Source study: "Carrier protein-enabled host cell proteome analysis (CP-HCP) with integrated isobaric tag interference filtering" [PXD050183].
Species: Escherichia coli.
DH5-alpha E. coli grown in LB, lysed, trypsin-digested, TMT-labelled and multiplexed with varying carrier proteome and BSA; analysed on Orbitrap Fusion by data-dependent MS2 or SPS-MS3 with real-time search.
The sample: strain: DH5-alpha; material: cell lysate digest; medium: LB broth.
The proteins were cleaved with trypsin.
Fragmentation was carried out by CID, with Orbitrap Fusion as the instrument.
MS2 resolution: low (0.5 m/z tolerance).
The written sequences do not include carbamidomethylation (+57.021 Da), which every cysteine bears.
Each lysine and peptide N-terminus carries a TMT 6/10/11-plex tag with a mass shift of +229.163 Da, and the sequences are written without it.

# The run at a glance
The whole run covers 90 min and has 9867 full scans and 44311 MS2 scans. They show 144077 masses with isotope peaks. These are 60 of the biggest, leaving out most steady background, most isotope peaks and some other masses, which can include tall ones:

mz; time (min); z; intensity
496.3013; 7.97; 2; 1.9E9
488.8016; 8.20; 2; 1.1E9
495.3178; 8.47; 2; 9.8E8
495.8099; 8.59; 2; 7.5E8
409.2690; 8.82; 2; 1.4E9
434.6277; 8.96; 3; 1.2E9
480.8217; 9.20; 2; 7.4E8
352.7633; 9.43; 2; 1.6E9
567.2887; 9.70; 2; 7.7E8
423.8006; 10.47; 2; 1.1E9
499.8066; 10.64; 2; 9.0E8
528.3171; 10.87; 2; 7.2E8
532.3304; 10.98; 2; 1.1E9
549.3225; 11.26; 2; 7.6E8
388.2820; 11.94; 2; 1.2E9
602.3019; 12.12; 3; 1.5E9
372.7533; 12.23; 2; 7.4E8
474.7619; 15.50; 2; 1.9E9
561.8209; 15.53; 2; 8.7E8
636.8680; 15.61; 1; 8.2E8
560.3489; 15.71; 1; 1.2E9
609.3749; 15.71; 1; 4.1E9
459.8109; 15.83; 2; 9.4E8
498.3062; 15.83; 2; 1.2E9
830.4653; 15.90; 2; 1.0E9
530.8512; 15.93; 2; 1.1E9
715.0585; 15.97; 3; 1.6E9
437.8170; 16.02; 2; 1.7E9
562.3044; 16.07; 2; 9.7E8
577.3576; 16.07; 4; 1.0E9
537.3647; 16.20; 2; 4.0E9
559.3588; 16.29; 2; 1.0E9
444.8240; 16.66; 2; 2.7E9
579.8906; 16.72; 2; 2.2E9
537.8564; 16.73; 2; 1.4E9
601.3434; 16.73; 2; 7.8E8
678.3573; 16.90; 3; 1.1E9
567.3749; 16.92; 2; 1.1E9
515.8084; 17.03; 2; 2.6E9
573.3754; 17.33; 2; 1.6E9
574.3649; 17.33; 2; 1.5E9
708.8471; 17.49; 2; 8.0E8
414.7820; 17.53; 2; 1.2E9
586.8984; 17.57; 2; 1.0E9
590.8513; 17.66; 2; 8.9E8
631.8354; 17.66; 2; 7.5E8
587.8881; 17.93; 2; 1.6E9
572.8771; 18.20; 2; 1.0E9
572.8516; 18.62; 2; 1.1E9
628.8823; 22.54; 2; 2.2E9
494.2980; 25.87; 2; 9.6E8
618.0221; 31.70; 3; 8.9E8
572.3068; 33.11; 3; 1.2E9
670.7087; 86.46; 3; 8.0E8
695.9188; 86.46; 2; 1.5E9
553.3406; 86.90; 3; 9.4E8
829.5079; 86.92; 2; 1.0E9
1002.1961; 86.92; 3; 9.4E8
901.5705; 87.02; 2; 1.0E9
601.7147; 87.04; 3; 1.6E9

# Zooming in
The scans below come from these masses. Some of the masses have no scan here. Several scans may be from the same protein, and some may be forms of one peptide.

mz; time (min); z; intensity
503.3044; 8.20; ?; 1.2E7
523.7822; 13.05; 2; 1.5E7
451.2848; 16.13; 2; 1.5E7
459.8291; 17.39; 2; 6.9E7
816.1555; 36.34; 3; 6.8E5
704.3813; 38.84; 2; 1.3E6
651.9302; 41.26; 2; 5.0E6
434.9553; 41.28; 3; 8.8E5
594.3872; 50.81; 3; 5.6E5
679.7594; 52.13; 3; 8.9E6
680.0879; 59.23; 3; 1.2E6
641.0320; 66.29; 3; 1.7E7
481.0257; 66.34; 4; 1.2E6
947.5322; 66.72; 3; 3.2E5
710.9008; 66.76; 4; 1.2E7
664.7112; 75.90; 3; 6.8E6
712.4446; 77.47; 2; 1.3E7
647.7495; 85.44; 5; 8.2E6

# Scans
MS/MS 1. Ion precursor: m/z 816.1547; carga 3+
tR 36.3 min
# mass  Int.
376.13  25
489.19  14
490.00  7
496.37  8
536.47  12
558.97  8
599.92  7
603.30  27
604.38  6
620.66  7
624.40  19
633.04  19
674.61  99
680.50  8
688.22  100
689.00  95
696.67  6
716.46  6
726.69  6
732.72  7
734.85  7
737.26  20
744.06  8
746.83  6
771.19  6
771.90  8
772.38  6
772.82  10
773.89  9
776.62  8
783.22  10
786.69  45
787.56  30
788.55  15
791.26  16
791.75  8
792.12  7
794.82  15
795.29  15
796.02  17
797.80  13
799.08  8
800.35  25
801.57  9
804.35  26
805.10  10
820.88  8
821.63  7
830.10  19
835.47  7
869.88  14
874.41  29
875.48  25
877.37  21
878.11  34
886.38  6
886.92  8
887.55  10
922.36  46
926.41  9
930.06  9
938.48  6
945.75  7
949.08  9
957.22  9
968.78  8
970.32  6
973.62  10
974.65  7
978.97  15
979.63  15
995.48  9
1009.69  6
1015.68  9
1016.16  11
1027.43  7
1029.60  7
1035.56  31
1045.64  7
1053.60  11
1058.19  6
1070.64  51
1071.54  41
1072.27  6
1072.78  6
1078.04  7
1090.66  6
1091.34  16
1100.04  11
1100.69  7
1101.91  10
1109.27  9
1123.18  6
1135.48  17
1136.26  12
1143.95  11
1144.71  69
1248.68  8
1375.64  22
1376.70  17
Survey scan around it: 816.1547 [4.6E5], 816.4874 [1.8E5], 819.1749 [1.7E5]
Candidate: no confident match

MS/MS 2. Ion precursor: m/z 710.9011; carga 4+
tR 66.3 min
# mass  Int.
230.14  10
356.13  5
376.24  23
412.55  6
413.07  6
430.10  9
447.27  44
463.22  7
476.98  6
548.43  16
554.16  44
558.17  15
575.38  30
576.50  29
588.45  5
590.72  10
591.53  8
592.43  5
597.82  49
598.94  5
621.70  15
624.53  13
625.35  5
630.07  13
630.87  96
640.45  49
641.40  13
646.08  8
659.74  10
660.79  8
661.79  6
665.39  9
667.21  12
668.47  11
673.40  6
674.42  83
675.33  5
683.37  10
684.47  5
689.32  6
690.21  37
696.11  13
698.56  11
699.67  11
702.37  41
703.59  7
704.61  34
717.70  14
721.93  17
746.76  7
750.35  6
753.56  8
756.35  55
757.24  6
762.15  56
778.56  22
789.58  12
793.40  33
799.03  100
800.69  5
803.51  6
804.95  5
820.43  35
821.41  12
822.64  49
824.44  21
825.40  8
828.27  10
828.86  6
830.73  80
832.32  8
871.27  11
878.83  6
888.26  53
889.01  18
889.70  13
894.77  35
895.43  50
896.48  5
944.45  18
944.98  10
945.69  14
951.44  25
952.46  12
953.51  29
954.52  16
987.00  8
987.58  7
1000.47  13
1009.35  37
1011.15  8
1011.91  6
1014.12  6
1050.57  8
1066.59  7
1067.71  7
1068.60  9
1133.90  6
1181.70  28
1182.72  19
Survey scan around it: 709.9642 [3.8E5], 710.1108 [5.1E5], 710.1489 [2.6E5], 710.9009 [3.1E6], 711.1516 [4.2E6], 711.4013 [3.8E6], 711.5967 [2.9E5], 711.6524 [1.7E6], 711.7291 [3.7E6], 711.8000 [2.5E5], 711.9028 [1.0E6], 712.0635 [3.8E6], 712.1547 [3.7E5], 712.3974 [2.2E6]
Candidate: EAPLAIELDHDKVMNMQAK [99%]
Source protein: a variant or close relative of Large ribosomal subunit protein bL25 (rplY, Q8XE69)
Peak labels:
b17+++	799.03
b13+++	630.87
b14+++	674.42
y10++	830.73
y9++	762.15
b16+++	756.35
y11++	888.26
b4	640.45
b12+++	597.82
b18+++	822.64
y2	447.27
y10+++	554.16
y13++	1009.35
y5	820.43
y8++	704.61
y3	575.38
b7	953.51
b9	1181.70
y6	951.44
y1	376.24
b6	824.44
b9 iso1	1182.72
y12++	944.45
b7 iso1	954.52
b11++	717.70
b4 iso1	641.40
y5 iso1	821.41
y6 iso1	952.46
a5	683.37
b10++	659.74
y18+++	828.27
b6 iso1	825.40
b14++	1011.15
y7	1050.57
b8	1066.59
y4-NH3	689.32

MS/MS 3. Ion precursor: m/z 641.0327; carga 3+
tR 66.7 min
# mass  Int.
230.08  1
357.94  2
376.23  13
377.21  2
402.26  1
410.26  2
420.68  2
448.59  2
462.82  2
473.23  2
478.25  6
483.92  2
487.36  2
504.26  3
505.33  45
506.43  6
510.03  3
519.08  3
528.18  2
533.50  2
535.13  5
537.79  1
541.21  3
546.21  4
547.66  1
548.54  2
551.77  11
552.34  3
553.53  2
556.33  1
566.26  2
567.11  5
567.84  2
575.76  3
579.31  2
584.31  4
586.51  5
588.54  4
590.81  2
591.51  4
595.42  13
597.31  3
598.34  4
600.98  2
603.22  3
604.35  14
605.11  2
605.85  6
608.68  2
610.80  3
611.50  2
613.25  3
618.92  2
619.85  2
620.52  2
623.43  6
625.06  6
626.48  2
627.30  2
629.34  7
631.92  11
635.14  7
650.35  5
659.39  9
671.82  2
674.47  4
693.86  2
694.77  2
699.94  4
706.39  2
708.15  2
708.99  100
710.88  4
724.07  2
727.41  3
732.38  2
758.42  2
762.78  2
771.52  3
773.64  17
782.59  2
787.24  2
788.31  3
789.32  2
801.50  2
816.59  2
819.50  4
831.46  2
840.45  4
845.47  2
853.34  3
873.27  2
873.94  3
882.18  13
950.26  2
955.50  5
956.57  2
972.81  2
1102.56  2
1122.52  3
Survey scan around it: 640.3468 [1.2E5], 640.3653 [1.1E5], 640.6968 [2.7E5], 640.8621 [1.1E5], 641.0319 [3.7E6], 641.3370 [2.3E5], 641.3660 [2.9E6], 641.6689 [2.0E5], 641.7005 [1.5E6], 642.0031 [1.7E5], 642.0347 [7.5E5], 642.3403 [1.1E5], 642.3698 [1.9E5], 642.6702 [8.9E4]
Candidate: ATPVELDFSQVEK [99%]
Source protein: Transcription termination/antitermination protein NusG (nusG, P0AFG1)
Peak labels:
b11++	708.99
y2	505.33
b12++	773.64
y3	604.35
y1	376.23
b9++	595.42
b8++	551.77
b10++	659.39
y2 iso1	506.43
b7	955.50
y5	819.50
b6	840.45
b4	598.34
b5	727.41
b8	1102.56
b7 iso1	956.57
y1 iso1	377.21

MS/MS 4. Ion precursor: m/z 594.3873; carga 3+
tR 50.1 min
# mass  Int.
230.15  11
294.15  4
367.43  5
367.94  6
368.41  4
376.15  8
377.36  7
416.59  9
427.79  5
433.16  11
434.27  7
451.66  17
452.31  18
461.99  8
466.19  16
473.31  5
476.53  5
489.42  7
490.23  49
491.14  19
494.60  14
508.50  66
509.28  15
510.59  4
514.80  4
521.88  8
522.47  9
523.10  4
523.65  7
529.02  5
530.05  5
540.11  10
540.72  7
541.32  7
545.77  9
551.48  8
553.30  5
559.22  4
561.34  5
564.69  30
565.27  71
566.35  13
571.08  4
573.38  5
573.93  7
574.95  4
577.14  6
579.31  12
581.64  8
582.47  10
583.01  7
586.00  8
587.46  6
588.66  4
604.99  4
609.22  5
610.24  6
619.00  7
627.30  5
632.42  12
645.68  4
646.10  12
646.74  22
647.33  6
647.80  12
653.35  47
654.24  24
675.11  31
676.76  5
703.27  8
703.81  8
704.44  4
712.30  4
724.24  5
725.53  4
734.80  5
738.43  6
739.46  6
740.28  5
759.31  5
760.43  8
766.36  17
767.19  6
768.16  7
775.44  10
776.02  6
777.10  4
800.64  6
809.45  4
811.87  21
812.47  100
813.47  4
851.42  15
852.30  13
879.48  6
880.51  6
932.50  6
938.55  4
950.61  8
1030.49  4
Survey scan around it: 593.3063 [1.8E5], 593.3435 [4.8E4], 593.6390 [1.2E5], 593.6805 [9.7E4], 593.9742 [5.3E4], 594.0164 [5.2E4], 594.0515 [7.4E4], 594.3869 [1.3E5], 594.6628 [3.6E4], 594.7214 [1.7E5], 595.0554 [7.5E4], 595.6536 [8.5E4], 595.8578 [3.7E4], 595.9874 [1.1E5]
Candidate: KFPAIIYGGK [99%]
Source protein: Large ribosomal subunit protein bL25 (rplY, Q8XE69)
Peak labels:
b6++	565.27
b5++	508.50
y3	490.23
y4	653.35
b8++	675.11
y4 iso1	654.24
b7++	646.74
y3 iso1	491.14
y5	766.36
b4++	451.66
y2	433.16
b9++	703.81
y7	950.61
y1	376.15
b1	587.46
y5 iso1	767.19
y6	879.48

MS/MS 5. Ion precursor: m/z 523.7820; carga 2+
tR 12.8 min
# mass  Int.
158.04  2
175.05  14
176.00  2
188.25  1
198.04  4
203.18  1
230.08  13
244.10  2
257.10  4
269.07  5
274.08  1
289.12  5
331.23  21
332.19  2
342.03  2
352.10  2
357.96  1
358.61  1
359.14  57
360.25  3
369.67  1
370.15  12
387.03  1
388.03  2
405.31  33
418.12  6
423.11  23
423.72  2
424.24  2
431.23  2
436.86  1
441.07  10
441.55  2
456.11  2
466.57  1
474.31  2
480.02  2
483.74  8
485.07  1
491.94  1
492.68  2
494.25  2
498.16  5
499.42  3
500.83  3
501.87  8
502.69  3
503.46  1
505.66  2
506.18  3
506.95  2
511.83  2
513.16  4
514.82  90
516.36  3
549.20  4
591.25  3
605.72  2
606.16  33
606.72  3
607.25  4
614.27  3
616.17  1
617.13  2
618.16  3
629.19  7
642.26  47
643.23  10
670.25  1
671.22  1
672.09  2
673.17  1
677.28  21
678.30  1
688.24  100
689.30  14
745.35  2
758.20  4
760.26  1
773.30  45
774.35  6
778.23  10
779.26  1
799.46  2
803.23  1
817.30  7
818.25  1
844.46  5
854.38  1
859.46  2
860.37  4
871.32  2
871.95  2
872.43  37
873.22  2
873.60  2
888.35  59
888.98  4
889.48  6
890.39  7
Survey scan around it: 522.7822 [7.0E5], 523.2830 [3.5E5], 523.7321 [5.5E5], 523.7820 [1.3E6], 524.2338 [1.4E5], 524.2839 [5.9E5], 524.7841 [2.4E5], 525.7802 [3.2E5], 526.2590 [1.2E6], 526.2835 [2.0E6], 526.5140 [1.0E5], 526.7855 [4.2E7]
Candidate: EPGEMVR [99%]
Source protein: Transcription termination/antitermination protein NusG (nusG, P0AFG1)
Peak labels:
y6	688.24
parent-H2O++	514.82
b1	359.14
b4	642.26
b5	773.30
b6	872.43
y3	405.31
a1	331.23
y6 iso1	689.30
y1	175.05
b4 iso1	643.23
b5 iso1	774.35
b3	513.16
y2-NH3	257.10
a4	614.27
y5	591.25
b1 iso1	360.25

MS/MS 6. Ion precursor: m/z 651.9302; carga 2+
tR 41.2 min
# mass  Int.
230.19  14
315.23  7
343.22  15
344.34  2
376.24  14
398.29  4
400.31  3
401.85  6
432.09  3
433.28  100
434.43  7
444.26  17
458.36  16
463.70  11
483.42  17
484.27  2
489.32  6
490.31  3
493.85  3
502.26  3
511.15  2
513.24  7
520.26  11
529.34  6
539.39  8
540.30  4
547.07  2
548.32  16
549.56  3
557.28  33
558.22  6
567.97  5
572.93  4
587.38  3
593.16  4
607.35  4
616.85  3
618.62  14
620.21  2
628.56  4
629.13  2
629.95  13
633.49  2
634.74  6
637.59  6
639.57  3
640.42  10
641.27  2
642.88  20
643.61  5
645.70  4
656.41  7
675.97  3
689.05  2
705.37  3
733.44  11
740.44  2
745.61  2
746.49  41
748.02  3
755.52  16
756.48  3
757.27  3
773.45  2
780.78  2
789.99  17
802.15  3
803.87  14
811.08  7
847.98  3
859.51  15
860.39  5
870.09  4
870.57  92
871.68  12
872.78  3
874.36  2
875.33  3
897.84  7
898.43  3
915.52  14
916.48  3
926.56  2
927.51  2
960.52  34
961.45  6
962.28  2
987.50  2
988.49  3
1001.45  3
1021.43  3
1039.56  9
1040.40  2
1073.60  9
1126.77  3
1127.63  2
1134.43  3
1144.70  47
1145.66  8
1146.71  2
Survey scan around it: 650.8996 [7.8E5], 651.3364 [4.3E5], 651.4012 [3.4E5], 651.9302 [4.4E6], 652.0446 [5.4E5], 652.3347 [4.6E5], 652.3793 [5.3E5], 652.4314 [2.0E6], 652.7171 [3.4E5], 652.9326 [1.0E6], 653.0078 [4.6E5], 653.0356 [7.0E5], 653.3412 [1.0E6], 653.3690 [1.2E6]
Candidate: LTIVVDGK [99%]
Source protein: Large ribosomal subunit protein bL25 (rplY, Q8XE69)
Peak labels:
y2	433.28
b6	870.57
y5	746.49
y7	960.52
b3	557.28
parent-H2O++	642.88
b2	444.26
y3	548.32
b5	755.52
b1	343.22
y6	859.51
y1	376.24
b6 iso1	871.68
b3-H2O	539.39
b4	656.41
y2 iso1	434.43
a1	315.23
a3	529.34
b3 iso1	558.22
y7 iso1	961.45
y6 iso1	860.39
b5 iso1	756.48

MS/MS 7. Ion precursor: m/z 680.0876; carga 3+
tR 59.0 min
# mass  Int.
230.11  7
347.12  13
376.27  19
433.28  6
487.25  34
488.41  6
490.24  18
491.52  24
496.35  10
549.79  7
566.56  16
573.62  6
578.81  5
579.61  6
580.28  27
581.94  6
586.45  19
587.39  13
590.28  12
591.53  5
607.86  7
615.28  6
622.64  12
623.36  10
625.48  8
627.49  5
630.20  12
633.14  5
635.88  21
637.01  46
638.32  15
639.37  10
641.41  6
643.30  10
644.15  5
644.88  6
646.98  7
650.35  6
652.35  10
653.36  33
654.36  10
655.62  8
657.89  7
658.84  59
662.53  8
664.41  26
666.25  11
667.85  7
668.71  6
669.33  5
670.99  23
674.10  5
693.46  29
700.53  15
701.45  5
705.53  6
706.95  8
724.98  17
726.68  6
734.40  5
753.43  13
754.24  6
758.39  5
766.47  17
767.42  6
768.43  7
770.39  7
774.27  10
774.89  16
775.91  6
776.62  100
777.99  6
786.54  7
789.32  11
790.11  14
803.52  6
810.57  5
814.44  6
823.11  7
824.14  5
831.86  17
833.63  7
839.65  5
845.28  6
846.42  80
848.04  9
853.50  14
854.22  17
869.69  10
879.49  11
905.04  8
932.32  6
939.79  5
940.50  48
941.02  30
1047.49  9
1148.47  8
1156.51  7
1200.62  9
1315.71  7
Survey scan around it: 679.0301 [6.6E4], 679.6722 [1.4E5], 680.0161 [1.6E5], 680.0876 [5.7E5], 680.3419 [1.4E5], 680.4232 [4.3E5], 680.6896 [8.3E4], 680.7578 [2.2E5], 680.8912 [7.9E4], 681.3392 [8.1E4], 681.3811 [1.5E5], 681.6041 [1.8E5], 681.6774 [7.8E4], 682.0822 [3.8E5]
Against scan 4, this peptide measures about 257.10 Da heavier. Recurring here: scan 4's y1, y2, y3, y4, y5 and y6. Moved by the same mass, divided by the ion's charge: that scan's b5++ to 637.01 (b8++ here), b6++ to 693.46 (b9++ here), b7++ to 774.89 (b10++ here), b8++ to 803.52 (b11++ here).
Candidate: AAN(deam)KFPAIIYGGK [98%]
Source protein: Large ribosomal subunit protein bL25 (rplY, Q8XE69)
Peak labels:
y10++	776.62
b8++	637.01
b3	487.25
y4	653.36
b9++	693.46
b7++ or y12+++	580.28
y1	376.27
y3	490.24
b12++	831.86
y5	766.47
b10++	774.89
y6	879.49
y12++	869.69
y4 iso1	654.36
b5++	496.35
y8	1047.49
y2	433.28
y5 iso1	767.42
b11++	803.52
b3 iso1	488.41

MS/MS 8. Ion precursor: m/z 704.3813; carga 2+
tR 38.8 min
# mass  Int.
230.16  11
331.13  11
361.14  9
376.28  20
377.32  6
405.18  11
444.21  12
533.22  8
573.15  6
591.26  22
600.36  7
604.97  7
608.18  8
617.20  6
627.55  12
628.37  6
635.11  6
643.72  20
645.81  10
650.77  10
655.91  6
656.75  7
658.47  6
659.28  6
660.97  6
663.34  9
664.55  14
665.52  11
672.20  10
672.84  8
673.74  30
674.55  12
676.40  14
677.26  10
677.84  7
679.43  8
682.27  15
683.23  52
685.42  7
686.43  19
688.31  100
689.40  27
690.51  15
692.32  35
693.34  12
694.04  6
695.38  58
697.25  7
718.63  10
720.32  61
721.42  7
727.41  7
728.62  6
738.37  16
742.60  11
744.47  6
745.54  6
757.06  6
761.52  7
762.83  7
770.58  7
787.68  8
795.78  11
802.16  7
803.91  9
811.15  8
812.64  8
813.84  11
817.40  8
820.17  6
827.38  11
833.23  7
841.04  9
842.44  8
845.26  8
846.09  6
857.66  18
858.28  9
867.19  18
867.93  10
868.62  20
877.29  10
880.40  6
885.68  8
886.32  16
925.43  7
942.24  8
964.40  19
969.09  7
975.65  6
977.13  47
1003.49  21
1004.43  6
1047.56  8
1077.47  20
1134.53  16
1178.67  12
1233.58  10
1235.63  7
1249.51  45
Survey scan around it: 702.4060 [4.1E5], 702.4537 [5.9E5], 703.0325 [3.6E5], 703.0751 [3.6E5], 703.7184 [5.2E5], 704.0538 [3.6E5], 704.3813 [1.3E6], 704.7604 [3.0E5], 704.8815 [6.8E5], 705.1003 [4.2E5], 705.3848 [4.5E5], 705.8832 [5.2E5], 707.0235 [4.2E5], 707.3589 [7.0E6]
Relative to scan 5, this peptide measures about 361.20 Da heavier. Shared peaks include that scan's y3 and y6. Moved by the same mass: scan 5's b1 to 720.32 (b4 here), b4 to 1003.49 (b7 here), b5 to 1134.53 (b8 here), b6 to 1233.58 (b9 here).
Candidate: TLFEPGEMVR [99%]
Source protein: Transcription termination/antitermination protein NusG (nusG, P0AFG1)
Peak labels:
y6	688.31
b4	720.32
parent-H2O++	695.38
a4	692.32
y6 iso1	689.40
y5 or b3	591.26
b7	1003.49
y9	1077.47
y8	964.40
b8	1134.53
b2	444.21
y3	405.18
b1	331.13
b9	1233.58
b5 or y7	817.40
b4 iso1	721.42
y5-H2O	573.15
b7 iso1	1004.43

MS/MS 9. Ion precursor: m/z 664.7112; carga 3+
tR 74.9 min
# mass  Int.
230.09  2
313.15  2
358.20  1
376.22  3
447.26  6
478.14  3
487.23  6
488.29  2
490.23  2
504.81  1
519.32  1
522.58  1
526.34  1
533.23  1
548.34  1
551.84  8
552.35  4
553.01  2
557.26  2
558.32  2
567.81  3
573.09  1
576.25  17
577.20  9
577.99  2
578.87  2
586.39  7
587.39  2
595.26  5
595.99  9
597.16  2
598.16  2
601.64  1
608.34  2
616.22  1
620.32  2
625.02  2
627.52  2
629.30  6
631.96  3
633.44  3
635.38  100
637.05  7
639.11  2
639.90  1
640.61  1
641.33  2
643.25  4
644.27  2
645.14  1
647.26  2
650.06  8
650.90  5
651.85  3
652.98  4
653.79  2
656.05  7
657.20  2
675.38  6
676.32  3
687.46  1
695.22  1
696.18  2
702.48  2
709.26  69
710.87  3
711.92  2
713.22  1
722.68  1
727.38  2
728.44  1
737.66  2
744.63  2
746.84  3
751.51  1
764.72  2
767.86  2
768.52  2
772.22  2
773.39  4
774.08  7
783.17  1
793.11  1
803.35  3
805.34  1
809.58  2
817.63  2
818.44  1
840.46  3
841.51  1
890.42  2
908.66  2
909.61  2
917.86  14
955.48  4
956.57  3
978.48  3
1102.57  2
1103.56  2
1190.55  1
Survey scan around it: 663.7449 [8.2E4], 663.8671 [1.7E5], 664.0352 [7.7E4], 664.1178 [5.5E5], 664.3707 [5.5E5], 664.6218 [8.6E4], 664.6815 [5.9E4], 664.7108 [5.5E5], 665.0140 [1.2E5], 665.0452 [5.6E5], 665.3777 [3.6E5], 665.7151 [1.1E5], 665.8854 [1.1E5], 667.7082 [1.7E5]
Against scan 3, the neutral mass is about 71.04 Da heavier. Recurring here: that scan's b6, b7, b8++, b9++, b11++ and b12++. Moved by the same mass: scan 3's y1 to 447.26 (y2 here), y2 to 576.25 (y3 here), y3 to 675.38 (y4 here), y5 to 890.42 (y6 here).
Candidate: ATPVELDFSQVEKA [99%]
Source protein: Transcription termination/antitermination protein NusG (nusG, P0AFG1)
Peak labels:
b11++	709.26
y3	576.25
y3 iso1	577.20
b8++	551.84
y2	447.26
y4	675.38
b9++	595.26
b12++	773.39
b7	955.48
y5	803.35
y4 iso1	676.32
y9++	633.44
b6	840.46
y6	890.42
b6 iso1	841.51

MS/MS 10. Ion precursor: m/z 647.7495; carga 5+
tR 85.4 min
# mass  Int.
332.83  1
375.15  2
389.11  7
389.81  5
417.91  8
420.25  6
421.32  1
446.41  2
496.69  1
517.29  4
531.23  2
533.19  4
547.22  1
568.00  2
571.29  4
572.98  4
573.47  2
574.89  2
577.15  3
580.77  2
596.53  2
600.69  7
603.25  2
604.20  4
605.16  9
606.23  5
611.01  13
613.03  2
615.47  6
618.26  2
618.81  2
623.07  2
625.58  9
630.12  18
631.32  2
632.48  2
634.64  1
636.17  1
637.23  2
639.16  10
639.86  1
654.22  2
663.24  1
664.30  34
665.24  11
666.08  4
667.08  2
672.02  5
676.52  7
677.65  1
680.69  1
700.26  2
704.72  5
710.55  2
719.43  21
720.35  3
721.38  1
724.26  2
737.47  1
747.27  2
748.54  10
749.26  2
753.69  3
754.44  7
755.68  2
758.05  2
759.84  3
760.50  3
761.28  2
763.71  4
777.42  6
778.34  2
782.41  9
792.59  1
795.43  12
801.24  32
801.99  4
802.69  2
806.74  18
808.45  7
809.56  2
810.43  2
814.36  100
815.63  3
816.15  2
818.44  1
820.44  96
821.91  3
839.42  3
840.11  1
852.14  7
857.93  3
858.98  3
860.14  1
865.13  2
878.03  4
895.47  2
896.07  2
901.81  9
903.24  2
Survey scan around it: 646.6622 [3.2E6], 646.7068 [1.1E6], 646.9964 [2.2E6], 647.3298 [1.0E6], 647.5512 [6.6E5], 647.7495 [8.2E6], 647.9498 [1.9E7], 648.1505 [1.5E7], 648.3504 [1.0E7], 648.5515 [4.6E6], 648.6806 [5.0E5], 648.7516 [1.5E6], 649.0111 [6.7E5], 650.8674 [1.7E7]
Candidate: VMGFIGGTSDRPAPISDKEVDAIMNR [99%]
Source protein: Transcription termination/antitermination protein NusG (nusG, P0AFG1)
Peak labels:
y21-H2O+++	814.36
y21+++	820.44
b4	664.30
y20+++	801.24
y6	719.43
b19+++	806.74
b4 iso1	665.24
y18+++	748.54
b22+++	901.81
y19+++	782.41
b5	777.42
y3	420.25
b3	517.29
y4	533.19
y5	604.20
y6 iso1	720.35
b5 iso1	778.34
y3 iso1	421.32

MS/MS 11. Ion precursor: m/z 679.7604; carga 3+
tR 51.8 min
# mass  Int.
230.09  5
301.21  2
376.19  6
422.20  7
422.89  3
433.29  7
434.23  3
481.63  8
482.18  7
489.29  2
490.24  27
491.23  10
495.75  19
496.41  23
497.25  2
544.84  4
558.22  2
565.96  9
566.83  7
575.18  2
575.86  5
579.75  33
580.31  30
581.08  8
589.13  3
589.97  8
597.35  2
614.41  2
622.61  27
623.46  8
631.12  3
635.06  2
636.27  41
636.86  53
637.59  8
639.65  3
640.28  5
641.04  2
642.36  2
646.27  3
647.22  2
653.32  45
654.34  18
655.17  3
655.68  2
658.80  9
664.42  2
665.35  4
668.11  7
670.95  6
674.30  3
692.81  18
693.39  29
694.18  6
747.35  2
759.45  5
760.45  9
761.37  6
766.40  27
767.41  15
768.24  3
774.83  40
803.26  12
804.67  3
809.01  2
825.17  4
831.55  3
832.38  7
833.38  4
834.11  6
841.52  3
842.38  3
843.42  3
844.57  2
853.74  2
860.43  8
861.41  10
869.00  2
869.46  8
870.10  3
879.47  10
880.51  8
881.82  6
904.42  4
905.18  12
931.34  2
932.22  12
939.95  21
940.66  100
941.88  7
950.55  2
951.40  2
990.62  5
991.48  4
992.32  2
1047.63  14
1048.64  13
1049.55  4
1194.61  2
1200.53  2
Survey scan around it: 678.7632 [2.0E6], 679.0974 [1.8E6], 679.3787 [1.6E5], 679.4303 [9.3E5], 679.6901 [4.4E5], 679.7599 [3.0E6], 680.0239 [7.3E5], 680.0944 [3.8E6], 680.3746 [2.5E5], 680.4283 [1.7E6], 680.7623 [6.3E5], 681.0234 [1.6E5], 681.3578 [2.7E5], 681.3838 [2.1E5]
Against scan 7, this peptide measures about 0.98 Da lighter. Recurring here: scan 7's y1, y2, y3, y4, y5, y6, y8 and y12++.
Candidate: AANKFPAIIYGGK [99%]
Source protein: Large ribosomal subunit protein bL25 (rplY, Q8XE69)
Peak labels:
b8++	636.86
y4	653.32
b10++	774.83
b7++	579.75
b9++	693.39
y3	490.24
y5	766.40
b5++	495.75
y4 iso1	654.34
y5 iso1	767.41
y8	1047.63
b11++	803.26
y6	879.47
y3 iso1	491.23
y12++	869.46
y2	433.29
y1	376.19
b5	990.62
b12++	831.55
y7	950.55
b1	301.21
y9	1194.61

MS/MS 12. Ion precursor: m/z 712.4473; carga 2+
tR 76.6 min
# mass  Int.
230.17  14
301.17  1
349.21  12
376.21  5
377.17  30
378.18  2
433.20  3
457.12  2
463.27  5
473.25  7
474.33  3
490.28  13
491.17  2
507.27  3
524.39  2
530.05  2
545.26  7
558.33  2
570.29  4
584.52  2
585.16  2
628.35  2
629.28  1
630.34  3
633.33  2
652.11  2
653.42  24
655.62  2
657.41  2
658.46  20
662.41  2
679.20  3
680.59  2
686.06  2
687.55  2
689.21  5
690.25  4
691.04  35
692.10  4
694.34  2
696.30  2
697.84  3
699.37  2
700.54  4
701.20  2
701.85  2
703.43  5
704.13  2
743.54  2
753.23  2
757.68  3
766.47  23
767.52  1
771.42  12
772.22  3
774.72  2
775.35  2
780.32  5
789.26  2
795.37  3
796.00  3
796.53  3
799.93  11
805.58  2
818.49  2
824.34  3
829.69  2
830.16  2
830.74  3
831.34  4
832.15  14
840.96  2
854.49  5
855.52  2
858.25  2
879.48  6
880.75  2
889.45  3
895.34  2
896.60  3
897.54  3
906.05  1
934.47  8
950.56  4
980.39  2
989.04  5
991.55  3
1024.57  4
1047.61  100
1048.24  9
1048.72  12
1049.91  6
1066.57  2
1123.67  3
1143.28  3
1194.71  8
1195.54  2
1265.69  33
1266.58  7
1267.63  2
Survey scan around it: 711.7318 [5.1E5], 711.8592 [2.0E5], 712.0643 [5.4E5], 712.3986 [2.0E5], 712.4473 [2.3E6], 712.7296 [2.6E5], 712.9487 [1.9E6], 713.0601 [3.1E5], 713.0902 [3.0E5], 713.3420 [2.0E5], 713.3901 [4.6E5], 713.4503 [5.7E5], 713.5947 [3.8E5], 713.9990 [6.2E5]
Compared with scan 4, the neutral mass is about 357.26 Da lighter. The peaks in common include that scan's y1, y2, y3, y4, y5, y6 and y7.
Candidate: FPAIIYGGK [99%]
Source protein: Large ribosomal subunit protein bL25 (rplY, Q8XE69)
Peak labels:
y8	1047.61
b1	377.17
y4	653.42
y5	766.47
b4	658.46
y3	490.28
a1	349.21
b5	771.42
b6	934.47
y3-NH3	473.25
b3	545.26
y6	879.48
y1	376.21
parent-H2O++	703.43
y7	950.56
b5 iso1	772.22
y2	433.20
a4	630.34
b7	991.55
y3 iso1	491.17
b1 iso1	378.18
y5 iso1	767.52

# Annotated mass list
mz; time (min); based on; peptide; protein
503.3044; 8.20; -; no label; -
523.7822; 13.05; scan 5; EPGEMVR; nusG
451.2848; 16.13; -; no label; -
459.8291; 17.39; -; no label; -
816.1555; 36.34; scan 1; no label; -
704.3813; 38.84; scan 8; TLFEPGEMVR; nusG
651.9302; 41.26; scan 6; LTIVVDGK; rplY
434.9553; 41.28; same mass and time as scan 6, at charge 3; LTIVVDGK; rplY
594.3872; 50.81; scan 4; KFPAIIYGGK; rplY
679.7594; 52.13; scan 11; AANKFPAIIYGGK; rplY
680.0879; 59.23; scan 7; AAN(deam)KFPAIIYGGK; rplY
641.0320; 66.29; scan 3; ATPVELDFSQVEK; nusG
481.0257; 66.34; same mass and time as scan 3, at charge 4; ATPVELDFSQVEK; nusG
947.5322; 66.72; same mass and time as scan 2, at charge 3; EAPLAIELDHDKVMNMQAK; a variant or close relative of rplY
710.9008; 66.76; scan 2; EAPLAIELDHDKVMNMQAK; a variant or close relative of rplY
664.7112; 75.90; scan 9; ATPVELDFSQVEKA; nusG
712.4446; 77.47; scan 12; FPAIIYGGK; rplY
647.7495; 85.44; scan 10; VMGFIGGTSDRPAPISDKEVDAIMNR; nusG

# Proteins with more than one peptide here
- Scans 2, 4, 6, 7, 11 and 12: 5 peptides of Large ribosomal subunit protein bL25 (rplY, Q8XE69) or of its close relatives.
- Scans 3, 5, 8, 9 and 10: 5 peptides of Transcription termination/antitermination protein NusG (nusG, P0AFG1). These scans cover residues 89-114, 126-135 and 168-181 of its 181 residues.